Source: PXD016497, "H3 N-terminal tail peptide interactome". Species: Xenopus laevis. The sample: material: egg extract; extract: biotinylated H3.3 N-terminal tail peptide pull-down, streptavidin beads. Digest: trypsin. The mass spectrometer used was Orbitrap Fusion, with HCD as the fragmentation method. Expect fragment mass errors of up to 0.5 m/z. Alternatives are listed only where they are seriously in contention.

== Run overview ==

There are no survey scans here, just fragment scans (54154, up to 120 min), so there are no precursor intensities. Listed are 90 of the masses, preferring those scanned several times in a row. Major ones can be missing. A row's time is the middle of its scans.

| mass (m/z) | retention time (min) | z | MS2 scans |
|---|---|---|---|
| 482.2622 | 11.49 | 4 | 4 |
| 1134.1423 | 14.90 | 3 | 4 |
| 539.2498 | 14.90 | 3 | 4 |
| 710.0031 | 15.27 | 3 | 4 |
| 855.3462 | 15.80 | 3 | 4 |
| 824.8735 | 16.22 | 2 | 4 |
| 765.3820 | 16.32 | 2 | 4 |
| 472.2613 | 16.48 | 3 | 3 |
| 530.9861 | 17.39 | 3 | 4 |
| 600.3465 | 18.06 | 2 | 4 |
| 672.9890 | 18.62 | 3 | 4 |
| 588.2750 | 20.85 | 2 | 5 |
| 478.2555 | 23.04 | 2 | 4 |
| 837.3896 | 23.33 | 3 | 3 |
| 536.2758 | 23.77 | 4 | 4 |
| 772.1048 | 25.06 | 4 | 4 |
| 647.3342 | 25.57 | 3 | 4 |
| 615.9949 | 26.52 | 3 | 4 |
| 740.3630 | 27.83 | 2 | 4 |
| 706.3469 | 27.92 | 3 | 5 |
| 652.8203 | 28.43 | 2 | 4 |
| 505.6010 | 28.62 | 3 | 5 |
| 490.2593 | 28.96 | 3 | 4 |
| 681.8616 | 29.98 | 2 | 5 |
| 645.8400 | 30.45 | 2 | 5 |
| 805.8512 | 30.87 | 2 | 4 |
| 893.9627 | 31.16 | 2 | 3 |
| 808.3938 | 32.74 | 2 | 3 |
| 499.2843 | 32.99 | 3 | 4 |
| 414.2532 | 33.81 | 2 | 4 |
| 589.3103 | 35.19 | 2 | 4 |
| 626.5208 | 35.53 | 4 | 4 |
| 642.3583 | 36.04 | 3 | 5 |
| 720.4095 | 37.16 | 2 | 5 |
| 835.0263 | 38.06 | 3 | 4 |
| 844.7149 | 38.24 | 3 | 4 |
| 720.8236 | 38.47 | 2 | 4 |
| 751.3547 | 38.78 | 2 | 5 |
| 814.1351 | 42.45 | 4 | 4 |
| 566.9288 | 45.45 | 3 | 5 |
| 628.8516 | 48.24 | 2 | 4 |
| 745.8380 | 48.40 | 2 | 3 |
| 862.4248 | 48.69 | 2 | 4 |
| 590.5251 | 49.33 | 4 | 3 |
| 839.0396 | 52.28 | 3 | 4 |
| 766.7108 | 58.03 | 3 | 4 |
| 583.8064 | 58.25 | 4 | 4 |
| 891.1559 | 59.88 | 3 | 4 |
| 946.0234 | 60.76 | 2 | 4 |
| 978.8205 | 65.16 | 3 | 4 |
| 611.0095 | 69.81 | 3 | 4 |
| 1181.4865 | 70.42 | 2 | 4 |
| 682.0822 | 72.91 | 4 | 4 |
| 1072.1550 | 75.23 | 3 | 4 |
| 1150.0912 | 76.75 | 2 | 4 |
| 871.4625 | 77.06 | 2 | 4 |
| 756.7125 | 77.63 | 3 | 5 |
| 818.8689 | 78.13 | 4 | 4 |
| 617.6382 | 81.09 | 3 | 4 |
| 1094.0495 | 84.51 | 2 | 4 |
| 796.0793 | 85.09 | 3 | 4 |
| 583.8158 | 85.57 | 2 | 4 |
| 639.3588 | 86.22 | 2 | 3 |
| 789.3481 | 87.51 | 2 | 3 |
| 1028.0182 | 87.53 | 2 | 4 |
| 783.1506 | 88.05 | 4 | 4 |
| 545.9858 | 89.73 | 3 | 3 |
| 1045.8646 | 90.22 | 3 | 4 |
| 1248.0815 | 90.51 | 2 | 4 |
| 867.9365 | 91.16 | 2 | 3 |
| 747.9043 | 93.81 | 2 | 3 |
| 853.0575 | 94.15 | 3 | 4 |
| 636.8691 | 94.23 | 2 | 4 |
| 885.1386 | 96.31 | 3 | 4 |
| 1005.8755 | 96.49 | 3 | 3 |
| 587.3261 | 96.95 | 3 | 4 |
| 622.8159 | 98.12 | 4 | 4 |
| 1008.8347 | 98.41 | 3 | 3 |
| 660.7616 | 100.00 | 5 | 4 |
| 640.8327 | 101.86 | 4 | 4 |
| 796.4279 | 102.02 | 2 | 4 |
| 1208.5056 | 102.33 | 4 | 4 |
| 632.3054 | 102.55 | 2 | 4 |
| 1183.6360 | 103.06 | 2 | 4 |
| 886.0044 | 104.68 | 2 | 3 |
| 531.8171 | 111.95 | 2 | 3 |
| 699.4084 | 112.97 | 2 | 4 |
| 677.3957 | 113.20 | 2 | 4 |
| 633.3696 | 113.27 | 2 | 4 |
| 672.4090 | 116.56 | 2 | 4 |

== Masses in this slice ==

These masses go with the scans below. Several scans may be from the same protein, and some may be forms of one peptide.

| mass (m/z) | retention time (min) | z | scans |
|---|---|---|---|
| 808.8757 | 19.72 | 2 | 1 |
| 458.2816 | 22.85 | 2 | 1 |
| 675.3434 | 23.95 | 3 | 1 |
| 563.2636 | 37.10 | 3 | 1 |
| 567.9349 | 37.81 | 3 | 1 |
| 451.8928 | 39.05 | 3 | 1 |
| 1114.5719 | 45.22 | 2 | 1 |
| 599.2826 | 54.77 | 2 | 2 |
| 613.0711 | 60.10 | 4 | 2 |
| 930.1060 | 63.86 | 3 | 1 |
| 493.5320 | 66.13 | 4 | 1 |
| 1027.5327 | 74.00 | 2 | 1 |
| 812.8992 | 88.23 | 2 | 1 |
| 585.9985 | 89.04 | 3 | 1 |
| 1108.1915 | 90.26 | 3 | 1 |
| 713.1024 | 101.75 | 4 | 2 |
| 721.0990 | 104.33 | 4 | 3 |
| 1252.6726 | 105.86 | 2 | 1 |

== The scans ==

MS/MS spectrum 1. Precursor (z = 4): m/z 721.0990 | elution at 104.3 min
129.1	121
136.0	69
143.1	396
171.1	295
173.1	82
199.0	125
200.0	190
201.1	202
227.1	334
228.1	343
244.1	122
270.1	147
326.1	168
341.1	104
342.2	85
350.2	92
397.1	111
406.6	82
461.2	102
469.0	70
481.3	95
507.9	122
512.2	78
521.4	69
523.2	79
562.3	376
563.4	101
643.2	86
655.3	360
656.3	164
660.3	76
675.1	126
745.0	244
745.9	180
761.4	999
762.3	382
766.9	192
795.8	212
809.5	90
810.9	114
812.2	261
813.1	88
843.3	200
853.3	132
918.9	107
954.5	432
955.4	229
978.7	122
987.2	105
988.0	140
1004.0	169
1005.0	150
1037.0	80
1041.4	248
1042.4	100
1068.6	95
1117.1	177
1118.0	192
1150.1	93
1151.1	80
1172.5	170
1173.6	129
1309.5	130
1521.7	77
Leading candidate: GLVQANPEVAM(+15.99)DCIVHM(+15.99)TQHITSAQR
Posterior probability: 0.60
Not ruled out: GLVQANP(+15.99)EVAM(+15.99)DCIVHMTQHITSAQR, probability 0.25
Protein: acetyl-CoA carboxylase (LOC108715603, A0A1L8HZX3)
Marked peaks (top candidate): 461.2: y4, 562.3: y5, 675.1: y6, 406.6: y7^2+, 1041.4: y9, 521.4: y9^2+, 987.2: y17^2+, 1037.0: y18^2+, 1150.1: y20^2+, 171.1: b2, 270.1: b3, 469.0: b5, 809.5: b8, 512.2: y9-H2O^2+, 143.1: a2, 563.4: y5 iso1, 1042.4: y9 iso1

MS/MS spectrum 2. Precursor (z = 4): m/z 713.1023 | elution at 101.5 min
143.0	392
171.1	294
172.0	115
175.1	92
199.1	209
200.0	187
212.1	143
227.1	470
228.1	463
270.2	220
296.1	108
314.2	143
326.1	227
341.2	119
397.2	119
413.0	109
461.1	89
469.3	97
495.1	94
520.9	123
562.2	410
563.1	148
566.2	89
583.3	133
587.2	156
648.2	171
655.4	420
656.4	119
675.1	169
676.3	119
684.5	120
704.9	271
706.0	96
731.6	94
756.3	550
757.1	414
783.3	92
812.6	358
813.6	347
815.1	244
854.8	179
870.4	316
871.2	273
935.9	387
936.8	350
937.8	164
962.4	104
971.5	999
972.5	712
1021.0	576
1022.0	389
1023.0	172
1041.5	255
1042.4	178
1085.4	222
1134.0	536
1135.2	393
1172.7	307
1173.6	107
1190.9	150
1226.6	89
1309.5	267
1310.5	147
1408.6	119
Leading candidate: GLVQANPEVAMDCIVHMTQHITSAQR
Posterior probability: 0.99
Not ruled out: n/a
Protein: acetyl-CoA carboxylase (LOC108715603, A0A1L8HZX3)
Marked peaks: 175.1: y1, 461.1: y4, 562.2: y5, 1041.5: y9, 1172.7: y10, 1309.5: y11, 655.4: y11^2+, 1408.6: y12, 704.9: y12^2+, 870.4: y15^2+, 935.9: y16^2+, 971.5: y17^2+, 648.2: y17^3+, 1021.0: y18^2+, 1085.4: y19^2+, 1134.0: y20^2+, 756.3: y20^3+, 1190.9: y21^2+, 1226.6: y22^2+, 171.1: b2, 270.2: b3, 469.3: b5, 583.3: b6, 566.2: b6-NH3, 143.0: a2, 675.1: y6 or y18-H2O^3+, 812.6: y7 or y14^2+, 962.4: b10-NH3 or y17-H2O^2+, 563.1: y5 iso1, 1042.4: y9 iso1, 1173.6: y10 iso1, 1310.5: y11 iso1

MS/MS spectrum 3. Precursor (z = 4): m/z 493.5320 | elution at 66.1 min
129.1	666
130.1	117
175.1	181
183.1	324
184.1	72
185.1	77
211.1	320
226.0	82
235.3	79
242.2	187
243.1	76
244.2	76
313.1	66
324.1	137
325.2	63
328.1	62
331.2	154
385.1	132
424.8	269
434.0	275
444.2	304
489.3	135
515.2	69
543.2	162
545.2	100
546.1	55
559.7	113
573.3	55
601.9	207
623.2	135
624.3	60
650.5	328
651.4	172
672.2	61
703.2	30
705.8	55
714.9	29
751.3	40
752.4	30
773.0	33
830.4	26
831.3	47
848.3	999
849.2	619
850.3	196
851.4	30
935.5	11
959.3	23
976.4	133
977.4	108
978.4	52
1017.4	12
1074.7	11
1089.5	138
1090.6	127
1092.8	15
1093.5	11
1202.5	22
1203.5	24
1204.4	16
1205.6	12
Leading candidate: SKDIVEPLLKPQWYVR
Posterior probability: 0.99
Not ruled out: n/a
Protein: Valine--tRNA ligase (vars1.S, Q5U5C2)
Marked peaks: 175.1: y1, 623.2: y4, 848.3: y6, 424.8: y6^2+, 976.4: y7, 1089.5: y8, 545.2: y8^2+, 650.5: y10^2+, 434.0: y10^3+, 714.9: y11^2+, 331.2: b3, 444.2: b4, 543.2: b5, 672.2: b6, 385.1: b7^2+, 830.4: y6-H2O, 831.3: y6-NH3, 959.3: y7-NH3, 705.8: y11-H2O^2+, 313.1: b3-H2O, 515.2: a5, 601.9: y9^2+ or b11-H2O^2+, 624.3: y4 iso1, 849.2: y6 iso1

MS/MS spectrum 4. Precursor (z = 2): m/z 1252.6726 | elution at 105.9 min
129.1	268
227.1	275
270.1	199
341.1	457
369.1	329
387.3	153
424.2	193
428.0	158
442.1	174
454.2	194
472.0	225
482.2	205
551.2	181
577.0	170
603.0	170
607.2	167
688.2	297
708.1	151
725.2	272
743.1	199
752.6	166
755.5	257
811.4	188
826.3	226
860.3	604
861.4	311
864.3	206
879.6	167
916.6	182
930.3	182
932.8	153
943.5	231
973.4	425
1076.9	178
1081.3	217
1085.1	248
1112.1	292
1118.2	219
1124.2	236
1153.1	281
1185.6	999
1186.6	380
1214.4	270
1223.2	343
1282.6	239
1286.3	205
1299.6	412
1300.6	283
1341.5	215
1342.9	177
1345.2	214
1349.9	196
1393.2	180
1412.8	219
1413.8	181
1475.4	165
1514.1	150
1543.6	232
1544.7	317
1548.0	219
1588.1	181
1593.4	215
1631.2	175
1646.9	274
Leading candidate: SLSVLSSSTVMINPDIPEAFKLR
Posterior probability: 0.90
Not ruled out: n/a
Protein: Replication protein A 70 kDa DNA-binding subunit (rpa1, Q01588)
Marked peaks: 860.3: y7, 973.4: y8, 1185.6: y10, 1299.6: y11, 1412.8: y12, 1543.6: y13, 387.3: b4, 1282.6: y11-NH3, 369.1: b4-H2O, 482.2: b5-H2O, 743.1: b8-H2O, 943.5: b10-H2O, 472.0: a5, 270.1: b3-H2O or y2-H2O, 861.4: y7 iso1, 1186.6: y10 iso1, 1300.6: y11 iso1, 1413.8: y12 iso1

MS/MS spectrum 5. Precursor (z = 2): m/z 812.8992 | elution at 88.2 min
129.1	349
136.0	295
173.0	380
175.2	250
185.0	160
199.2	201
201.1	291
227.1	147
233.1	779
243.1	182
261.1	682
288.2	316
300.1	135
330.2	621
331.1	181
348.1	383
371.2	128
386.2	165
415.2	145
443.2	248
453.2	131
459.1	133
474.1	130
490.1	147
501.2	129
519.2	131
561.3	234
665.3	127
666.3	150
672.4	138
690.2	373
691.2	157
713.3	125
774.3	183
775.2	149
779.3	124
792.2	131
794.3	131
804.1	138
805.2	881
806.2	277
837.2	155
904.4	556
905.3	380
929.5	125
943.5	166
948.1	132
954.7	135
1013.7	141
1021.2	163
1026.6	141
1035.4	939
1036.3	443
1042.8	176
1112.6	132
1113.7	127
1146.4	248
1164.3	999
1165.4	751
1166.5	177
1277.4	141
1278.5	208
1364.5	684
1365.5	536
Leading candidate: LFSIEMVDESGEIR
Posterior probability: 0.99
Not ruled out: n/a
Protein: Replication protein A 70 kDa DNA-binding subunit (rpa1, Q01588)
Marked peaks: 175.2: y1, 288.2: y2, 474.1: y4, 561.3: y5, 690.2: y6, 805.2: y7, 904.4: y8, 1035.4: y9, 1164.3: y10, 1277.4: y11, 1364.5: y12, 261.1: b2, 348.1: b3, 1146.4: y10-H2O, 243.1: b2-H2O, 330.2: b3-H2O, 443.2: b4-H2O, 233.1: a2, 804.1: p-H2O^2+, 691.2: y6 iso1, 806.2: y7 iso1, 905.3: y8 iso1, 1036.3: y9 iso1, 1165.4: y10 iso1, 1365.5: y12 iso1

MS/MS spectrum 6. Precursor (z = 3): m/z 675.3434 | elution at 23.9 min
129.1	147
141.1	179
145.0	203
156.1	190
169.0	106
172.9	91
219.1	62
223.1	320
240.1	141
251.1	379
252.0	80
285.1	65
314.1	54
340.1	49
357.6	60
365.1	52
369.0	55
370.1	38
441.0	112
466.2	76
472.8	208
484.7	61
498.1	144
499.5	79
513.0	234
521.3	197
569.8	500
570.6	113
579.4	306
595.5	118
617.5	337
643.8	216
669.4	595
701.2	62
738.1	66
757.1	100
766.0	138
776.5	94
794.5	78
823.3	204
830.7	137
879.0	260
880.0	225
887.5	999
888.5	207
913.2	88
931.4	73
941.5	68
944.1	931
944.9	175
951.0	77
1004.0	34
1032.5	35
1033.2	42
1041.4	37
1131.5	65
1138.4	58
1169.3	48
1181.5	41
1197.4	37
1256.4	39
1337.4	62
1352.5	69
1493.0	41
Leading candidate: HLNEEDEARSAIRENIK
Posterior probability: 0.99
Not ruled out: n/a
Protein: acetyl-CoA carboxylase (LOC108715603, A0A1L8HZX3)
Marked peaks: 579.4: y10^2+, 643.8: y11^2+, 766.0: y13^2+, 830.7: y14^2+, 887.5: y15^2+, 944.1: y16^2+, 251.1: b2, 365.1: b3, 738.1: b6, 1181.5: b10, 129.1: y1-H2O, 757.1: y13-H2O^2+, 223.1: a2, 669.4: p-H2O^3+

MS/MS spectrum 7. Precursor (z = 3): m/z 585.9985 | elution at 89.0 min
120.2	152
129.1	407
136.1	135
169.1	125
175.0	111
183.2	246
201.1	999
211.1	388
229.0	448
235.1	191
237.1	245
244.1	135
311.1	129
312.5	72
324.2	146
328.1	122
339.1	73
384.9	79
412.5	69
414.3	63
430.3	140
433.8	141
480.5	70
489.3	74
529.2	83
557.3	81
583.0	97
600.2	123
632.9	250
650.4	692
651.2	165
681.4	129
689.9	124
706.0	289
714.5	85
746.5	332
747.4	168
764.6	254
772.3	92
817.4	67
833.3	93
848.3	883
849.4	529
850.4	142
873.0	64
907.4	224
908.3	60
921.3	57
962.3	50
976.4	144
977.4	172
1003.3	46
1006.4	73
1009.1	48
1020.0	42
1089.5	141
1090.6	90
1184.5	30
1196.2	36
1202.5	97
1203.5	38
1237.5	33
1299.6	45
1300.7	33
Against scan 3, the neutral mass is about 215.13 Da lighter. Shared peaks include that scan's y1, y6, y7, y8 and y10^2+. Moved by the same mass: scan 3's b4 to 229.0 (b2 here), b5 to 328.1 (b3 here).
Leading candidate: DIVEPLLKPQWYVR
Posterior probability: 0.99
Not ruled out: n/a
Protein: Valine--tRNA ligase (vars1.S, Q5U5C2)
Marked peaks: 175.0: y1, 848.3: y6, 976.4: y7, 1089.5: y8, 1202.5: y9, 1299.6: y10, 650.4: y10^2+, 764.6: y12^2+, 229.0: b2, 328.1: b3, 706.0: y11-H2O^2+, 211.1: b2-H2O, 651.2: b11-H2O^2+, 201.1: a2, 136.1: imm(Y), 849.4: y6 iso1, 1090.6: y8 iso1, 1203.5: y9 iso1, 1300.7: y10 iso1

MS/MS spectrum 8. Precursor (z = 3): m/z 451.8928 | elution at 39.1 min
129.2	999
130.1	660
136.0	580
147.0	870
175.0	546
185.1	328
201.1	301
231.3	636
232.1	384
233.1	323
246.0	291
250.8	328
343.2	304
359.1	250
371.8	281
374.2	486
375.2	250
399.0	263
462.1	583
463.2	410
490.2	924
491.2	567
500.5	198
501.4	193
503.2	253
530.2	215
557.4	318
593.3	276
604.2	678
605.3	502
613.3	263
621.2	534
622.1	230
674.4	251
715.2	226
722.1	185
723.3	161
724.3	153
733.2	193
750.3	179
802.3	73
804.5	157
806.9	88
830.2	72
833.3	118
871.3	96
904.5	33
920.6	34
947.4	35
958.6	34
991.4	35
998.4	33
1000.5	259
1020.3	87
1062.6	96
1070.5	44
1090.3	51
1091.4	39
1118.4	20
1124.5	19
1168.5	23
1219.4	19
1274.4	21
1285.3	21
Leading candidate: RWFMETEGAVK
Posterior probability: 0.99
Not ruled out: n/a
Protein: acetyl-CoA carboxylase (LOC108715603, A0A1L8HZX3)
Marked peaks: 147.0: y1, 246.0: y2, 374.2: y4, 503.2: y5, 733.2: y7, 343.2: b2, 490.2: b3, 621.2: b4, 750.3: b5, 715.2: y7-H2O, 833.3: b6-H2O, 1020.3: b8-NH3, 1090.3: b9-H2O, 462.1: a3, 593.3: a4, 129.2: a1 or y1-H2O, 604.2: y6 or b10^2+, 622.1: b4 iso1

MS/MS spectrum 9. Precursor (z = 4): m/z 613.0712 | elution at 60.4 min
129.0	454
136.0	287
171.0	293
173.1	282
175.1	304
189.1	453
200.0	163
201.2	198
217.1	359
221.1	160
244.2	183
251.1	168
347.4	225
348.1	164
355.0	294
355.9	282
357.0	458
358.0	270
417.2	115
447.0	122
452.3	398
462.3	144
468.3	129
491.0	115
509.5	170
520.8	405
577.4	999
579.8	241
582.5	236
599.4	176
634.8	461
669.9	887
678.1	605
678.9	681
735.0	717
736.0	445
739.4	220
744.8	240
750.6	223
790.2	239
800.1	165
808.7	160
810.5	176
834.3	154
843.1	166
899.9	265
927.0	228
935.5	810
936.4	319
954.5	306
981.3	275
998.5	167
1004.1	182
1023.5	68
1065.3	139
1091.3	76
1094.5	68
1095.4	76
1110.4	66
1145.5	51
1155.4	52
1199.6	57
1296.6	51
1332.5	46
Leading candidate: SEILHANSELSDIHIQSMLRR
Posterior probability: 0.99
Not ruled out: n/a
Protein: acetyl-CoA carboxylase (LOC108715603, A0A1L8HZX3)
Marked peaks: 175.1: y1, 452.3: y7^2+, 520.8: y8^2+, 577.4: y9^2+, 634.8: y10^2+, 678.1: y11^2+, 735.0: y12^2+, 843.1: y14^2+, 899.9: y15^2+, 935.5: y16^2+, 1004.1: y17^2+, 217.1: b2, 981.3: b9, 1094.5: b10, 1296.6: b12, 1023.5: y8-NH3, 582.5: b11-H2O^2+, 189.1: a2

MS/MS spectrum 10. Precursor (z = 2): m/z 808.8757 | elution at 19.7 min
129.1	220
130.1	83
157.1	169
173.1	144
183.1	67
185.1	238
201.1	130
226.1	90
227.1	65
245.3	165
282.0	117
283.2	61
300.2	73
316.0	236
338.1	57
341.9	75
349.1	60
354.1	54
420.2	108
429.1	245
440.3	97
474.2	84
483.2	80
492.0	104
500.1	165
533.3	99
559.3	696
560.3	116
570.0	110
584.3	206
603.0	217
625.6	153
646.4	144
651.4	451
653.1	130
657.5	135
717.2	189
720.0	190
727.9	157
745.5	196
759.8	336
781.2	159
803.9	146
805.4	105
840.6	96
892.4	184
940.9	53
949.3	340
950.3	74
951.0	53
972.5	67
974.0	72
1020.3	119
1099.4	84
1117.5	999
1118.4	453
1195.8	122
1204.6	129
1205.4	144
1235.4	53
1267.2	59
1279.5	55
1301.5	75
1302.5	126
Leading candidate: AEDPSPAGSAVNTASDK
Posterior probability: 0.99
Not ruled out: n/a
Protein: Valine--tRNA ligase (vars1.S, Q5U5C2)
Marked peaks: 349.1: y3, 420.2: y4, 805.4: y8, 892.4: y9, 949.3: y10, 1020.3: y11, 1117.5: y12, 559.3: y12^2+, 1204.6: y13, 603.0: y13^2+, 1301.5: y14, 651.4: y14^2+, 201.1: b2, 316.0: b3, 500.1: b5, 129.1: y1-H2O, 717.2: y7-NH3, 183.1: b2-H2O, 483.2: b5-NH3, 173.1: a2, 950.3: y10 iso1, 1118.4: y12 iso1

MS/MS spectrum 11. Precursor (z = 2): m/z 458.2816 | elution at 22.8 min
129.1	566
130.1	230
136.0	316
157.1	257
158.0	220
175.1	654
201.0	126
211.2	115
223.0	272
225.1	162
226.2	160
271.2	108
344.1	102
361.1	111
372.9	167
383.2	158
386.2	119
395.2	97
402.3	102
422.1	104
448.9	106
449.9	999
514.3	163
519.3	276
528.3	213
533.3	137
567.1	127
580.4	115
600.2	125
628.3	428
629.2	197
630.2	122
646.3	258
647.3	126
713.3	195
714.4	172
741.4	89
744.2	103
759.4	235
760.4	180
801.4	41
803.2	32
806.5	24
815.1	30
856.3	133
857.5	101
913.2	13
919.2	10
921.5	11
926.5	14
Leading candidate: RLIMNIR
Posterior probability: 0.99
Not ruled out: n/a
Protein: Replication protein A 70 kDa DNA-binding subunit (rpa1, Q01588)
Marked peaks: 175.1: y1, 402.3: y3, 533.3: y4, 646.3: y5, 759.4: y6, 383.2: b3, 514.3: b4, 628.3: b5, 741.4: b6, 157.1: y1-H2O, 271.2: y2-NH3, 129.1: a1, 629.2: b5 iso1, 647.3: y5 iso1

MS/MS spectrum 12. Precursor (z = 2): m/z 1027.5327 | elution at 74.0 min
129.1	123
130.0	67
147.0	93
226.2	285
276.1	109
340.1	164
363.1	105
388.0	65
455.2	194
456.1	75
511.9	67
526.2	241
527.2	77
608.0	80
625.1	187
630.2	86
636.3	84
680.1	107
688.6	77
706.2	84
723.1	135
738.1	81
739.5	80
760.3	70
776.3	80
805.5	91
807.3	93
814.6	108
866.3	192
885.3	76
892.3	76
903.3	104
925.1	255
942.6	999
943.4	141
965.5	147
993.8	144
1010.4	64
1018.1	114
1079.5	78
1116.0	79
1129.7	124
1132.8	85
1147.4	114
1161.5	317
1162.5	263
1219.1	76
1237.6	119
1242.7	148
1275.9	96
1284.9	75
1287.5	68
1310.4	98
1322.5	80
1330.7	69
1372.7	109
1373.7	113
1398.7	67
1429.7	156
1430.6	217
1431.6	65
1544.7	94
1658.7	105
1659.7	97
Leading candidate: AVPQNDGPNPVVQIVYSEK
Posterior probability: 0.99
Not ruled out: n/a
Protein: Protein farnesyltransferase/geranylgeranyltransferase type-1 subunit alpha (XELAEV_18009694mg, A0A974DU28)
Marked peaks: 147.0: y1, 276.1: y2, 363.1: y3, 526.2: y4, 866.3: y7, 965.5: y8, 1161.5: y10, 1372.7: y12, 1544.7: y14, 1658.7: y15, 942.6: y17^2+, 129.1: y1-H2O, 625.1: b6 or y5, 1429.7: y13 or b14, 527.2: y4 iso1, 1162.5: y10 iso1, 1373.7: y12 iso1, 1659.7: y15 iso1

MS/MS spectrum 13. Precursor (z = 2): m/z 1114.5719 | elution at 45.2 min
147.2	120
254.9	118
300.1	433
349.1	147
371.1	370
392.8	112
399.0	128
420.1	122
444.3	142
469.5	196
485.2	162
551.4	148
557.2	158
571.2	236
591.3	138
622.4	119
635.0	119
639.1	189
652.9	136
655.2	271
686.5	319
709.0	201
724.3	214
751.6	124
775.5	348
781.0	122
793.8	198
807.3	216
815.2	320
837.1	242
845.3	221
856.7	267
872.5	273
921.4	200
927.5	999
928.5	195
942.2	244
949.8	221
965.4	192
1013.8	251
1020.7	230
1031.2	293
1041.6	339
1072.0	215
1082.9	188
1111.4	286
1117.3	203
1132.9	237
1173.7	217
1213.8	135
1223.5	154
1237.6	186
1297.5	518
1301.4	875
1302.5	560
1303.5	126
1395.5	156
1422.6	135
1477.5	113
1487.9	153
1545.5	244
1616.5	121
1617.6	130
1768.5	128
Against scan 10, this peptide measures about 611.39 Da heavier. The peaks in common include scan 10's y3, y4, y12 and y14. Moved by the same mass: scan 10's b3 to 927.5 (b9 here), b5 to 1111.4 (b11 here).
Leading candidate: SLVALKAEDPSPAGSAVNTASDK
Posterior probability: 0.99
Not ruled out: n/a
Protein: Valine--tRNA ligase (vars1.S, Q5U5C2)
Marked peaks: 147.2: y1, 349.1: y3, 420.1: y4, 635.0: y6, 1117.3: y12, 1301.4: y14, 709.0: y15^2+, 1545.5: y16, 1616.5: y17, 300.1: b3, 371.1: b4, 927.5: b9, 1111.4: b11, 1041.6: b22^2+, 1477.5: b16-NH3, 928.5: b9 iso1, 1302.5: y14 iso1, 1617.6: y17 iso1

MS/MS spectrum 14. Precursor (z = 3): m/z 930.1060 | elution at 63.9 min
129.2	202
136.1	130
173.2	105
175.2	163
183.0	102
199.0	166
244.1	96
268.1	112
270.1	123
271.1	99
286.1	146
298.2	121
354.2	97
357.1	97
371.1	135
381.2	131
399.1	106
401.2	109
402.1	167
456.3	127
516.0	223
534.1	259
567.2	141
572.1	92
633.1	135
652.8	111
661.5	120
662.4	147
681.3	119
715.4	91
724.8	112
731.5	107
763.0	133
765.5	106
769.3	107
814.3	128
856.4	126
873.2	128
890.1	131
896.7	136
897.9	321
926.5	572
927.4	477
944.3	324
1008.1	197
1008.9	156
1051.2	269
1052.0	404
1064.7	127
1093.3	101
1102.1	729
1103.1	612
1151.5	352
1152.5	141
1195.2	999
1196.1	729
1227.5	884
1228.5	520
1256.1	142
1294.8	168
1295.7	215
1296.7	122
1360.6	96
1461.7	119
Leading candidate: TPSISVTSYPETSDYNLRDEEVER via the M+1 peak
Posterior probability: 0.90
Not ruled out: n/a
Protein: Valine--tRNA ligase (vars1.S, Q5U5C2)
Marked peaks: 175.2: y1, 763.0: y12^2+, 926.5: y15^2+, 1008.1: y16^2+, 1102.1: y18^2+, 1151.5: y19^2+, 1195.2: y20^2+, 199.0: b2, 286.1: b3, 399.1: b4, 268.1: b3-H2O, 381.2: b4-H2O, 567.2: b6-H2O, 136.1: imm(Y)

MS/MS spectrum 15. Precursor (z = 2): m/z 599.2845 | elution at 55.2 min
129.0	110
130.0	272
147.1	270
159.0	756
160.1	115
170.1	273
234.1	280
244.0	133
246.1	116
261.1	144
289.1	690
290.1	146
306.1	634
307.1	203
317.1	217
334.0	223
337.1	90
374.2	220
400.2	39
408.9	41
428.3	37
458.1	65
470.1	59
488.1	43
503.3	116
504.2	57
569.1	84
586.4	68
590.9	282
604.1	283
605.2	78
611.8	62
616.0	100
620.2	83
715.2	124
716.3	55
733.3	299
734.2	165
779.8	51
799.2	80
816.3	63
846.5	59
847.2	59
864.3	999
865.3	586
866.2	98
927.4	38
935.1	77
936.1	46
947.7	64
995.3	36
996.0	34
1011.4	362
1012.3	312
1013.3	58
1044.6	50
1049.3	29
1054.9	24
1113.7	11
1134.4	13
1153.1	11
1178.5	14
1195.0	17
Against scan 8, this peptide measures about 156.10 Da lighter. Recurring here: that scan's y1, y2, y4, y5 and y7. Shifted by that mass: scan 8's b3 to 334.0 (b2 here).
Leading candidate: WFMETEGAVK
Posterior probability: 0.99
Not ruled out: n/a
Protein: acetyl-CoA carboxylase (LOC108715603, A0A1L8HZX3)
Marked peaks: 147.1: y1, 246.1: y2, 317.1: y3, 374.2: y4, 503.3: y5, 604.1: y6, 733.3: y7, 864.3: y8, 1011.4: y9, 334.0: b2, 129.0: y1-H2O, 130.0: y1-NH3, 586.4: y6-H2O, 715.2: y7-H2O, 847.2: y8-NH3, 306.1: a2, 605.2: y6 iso1, 734.2: y7 iso1, 865.3: y8 iso1

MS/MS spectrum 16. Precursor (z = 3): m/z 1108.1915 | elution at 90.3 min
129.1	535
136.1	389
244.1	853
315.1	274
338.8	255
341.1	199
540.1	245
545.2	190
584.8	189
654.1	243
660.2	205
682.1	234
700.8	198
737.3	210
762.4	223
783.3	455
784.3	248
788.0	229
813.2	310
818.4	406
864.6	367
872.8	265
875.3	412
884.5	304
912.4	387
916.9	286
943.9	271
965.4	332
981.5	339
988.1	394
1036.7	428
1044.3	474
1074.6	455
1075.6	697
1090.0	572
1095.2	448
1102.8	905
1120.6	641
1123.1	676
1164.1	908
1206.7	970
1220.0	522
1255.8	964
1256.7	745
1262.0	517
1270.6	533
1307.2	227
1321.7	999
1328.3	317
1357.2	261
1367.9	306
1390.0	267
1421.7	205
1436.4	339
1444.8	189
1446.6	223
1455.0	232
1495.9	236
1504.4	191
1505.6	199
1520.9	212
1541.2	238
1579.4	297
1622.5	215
Leading candidate: VDSENHMVGSYGPRIEDYEFLTPLEEAPK
Posterior probability: 0.90
Not ruled out: n/a
Protein: MGC81977 protein (arhgdig.S, Q68F32)
Marked peaks: 244.1: y2, 315.1: y3, 783.3: y7, 884.5: y8, 1436.4: y12, 1255.8: y22^2+, 1390.0: y24^2+, 1446.6: y25^2+, 545.2: b5, 682.1: b6, 813.2: b7, 912.4: b8, 943.9: b17^2+, 1090.0: b19^2+, 1220.0: b21^2+, 1270.6: b22^2+, 129.1: y1-H2O, 1495.9: b26-H2O^2+, 136.1: imm(Y), 784.3: y7 iso1

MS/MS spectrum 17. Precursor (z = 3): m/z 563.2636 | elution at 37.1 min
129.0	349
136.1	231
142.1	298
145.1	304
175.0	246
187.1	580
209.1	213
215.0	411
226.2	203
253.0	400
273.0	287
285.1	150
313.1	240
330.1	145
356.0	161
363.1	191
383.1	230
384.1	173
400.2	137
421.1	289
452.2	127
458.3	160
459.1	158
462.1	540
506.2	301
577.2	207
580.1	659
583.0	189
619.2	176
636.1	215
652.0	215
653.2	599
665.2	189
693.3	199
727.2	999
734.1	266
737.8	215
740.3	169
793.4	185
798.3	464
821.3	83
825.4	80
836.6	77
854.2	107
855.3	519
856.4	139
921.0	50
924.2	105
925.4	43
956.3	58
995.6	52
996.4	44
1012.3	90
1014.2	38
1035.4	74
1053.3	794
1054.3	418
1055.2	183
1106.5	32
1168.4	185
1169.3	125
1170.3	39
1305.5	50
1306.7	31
Leading candidate: ITPAHDPTDYDVGMR
Posterior probability: 0.99
Not ruled out: n/a
Protein: Valine--tRNA ligase (vars1.S, Q5U5C2)
Marked peaks: 175.0: y1, 363.1: y3, 462.1: y4, 577.2: y5, 740.3: y6, 855.3: y7, 956.3: y8, 1053.3: y9, 1168.4: y10, 1305.5: y11, 653.2: y11^2+, 737.8: y13^2+, 215.0: b2, 383.1: b4, 1035.4: y9-H2O, 187.1: a2, 136.1: imm(Y), 856.4: y7 iso1, 1054.3: y9 iso1, 1169.3: y10 iso1

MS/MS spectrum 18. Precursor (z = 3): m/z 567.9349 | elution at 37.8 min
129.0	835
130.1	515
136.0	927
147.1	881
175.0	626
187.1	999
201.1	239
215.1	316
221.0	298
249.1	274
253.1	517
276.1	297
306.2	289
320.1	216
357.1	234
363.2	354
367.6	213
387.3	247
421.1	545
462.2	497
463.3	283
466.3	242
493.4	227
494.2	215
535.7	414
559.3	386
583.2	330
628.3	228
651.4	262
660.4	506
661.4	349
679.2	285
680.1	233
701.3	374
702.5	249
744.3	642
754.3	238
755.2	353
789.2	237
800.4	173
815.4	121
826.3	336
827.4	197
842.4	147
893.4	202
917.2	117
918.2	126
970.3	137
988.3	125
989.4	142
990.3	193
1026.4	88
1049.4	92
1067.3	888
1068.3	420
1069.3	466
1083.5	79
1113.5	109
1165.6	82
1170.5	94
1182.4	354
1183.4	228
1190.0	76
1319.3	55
Leading candidate: ITPAHDPTDYEVGMR
Posterior probability: 0.99
Not ruled out: n/a
Protein: a variant or close relative of Valine--tRNA ligase (vars1.S, Q5U5C2)
Marked peaks: 175.0: y1, 306.2: y2, 363.2: y3, 462.2: y4, 754.3: y6, 970.3: y8, 1067.3: y9, 1182.4: y10, 1319.3: y11, 660.4: y11^2+, 744.3: y13^2+, 215.1: b2, 1049.4: y9-H2O, 651.4: y11-H2O^2+, 187.1: a2, 1083.5: a10, 136.0: imm(Y), 1068.3: y9 iso1, 1183.4: y10 iso1

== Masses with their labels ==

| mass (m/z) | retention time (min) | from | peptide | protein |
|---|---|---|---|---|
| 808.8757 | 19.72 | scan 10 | AEDPSPAGSAVNTASDK | vars1.S |
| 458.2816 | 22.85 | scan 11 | RLIMNIR | rpa1 |
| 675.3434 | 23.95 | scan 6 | HLNEEDEARSAIRENIK | acetyl-CoA carboxylase (A0A1L8HZX3) |
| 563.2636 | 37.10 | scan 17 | ITPAHDPTDYDVGMR | vars1.S |
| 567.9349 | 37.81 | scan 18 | ITPAHDPTDYEVGMR | a variant or close relative of vars1.S |
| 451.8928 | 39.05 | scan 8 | RWFMETEGAVK | acetyl-CoA carboxylase (A0A1L8HZX3) |
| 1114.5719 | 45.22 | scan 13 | SLVALKAEDPSPAGSAVNTASDK | vars1.S |
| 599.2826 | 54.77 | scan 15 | WFMETEGAVK | acetyl-CoA carboxylase (A0A1L8HZX3) |
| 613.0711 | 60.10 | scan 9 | SEILHANSELSDIHIQSMLRR | acetyl-CoA carboxylase (A0A1L8HZX3) |
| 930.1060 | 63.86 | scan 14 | TPSISVTSYPETSDYNLRDEEVER via the M+1 peak | vars1.S |
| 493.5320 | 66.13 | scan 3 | SKDIVEPLLKPQWYVR | vars1.S |
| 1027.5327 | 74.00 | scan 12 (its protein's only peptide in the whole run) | AVPQNDGPNPVVQIVYSEK | Protein farnesyltransferase/geranylgeranyltransferase type-1 subunit alpha (A0A974DU28) (rests on one peptide) |
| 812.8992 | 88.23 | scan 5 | LFSIEMVDESGEIR | rpa1 |
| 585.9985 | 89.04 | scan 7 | DIVEPLLKPQWYVR | vars1.S |
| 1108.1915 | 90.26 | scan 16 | VDSENHMVGSYGPRIEDYEFLTPLEEAPK | arhgdig.S |
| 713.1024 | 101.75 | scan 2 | GLVQANPEVAMDCIVHMTQHITSAQR | acetyl-CoA carboxylase (A0A1L8HZX3) |
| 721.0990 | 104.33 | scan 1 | GLVQANPEVAM(+15.99)DCIVHM(+15.99)TQHITSAQR (site uncertain) | acetyl-CoA carboxylase (A0A1L8HZX3) |
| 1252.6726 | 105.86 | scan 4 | SLSVLSSSTVMINPDIPEAFKLR | rpa1 |

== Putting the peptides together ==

- Scans 1, 2, 6, 8, 9 and 15: 5 peptides of acetyl-CoA carboxylase (LOC108715603, A0A1L8HZX3). These scans cover residues 2309-2339, 2356-2372 and 2385-2410 of its 2426 residues.
- Scans 3, 7, 10, 13, 14, 17 and 18: 7 peptides of Valine--tRNA ligase (vars1.S, Q5U5C2) or of its close relatives.
- Scans 4, 5 and 11: 3 peptides of Replication protein A 70 kDa DNA-binding subunit (rpa1, Q01588). These scans cover residues 212-225, 381-403 and 596-602 of its 609 residues.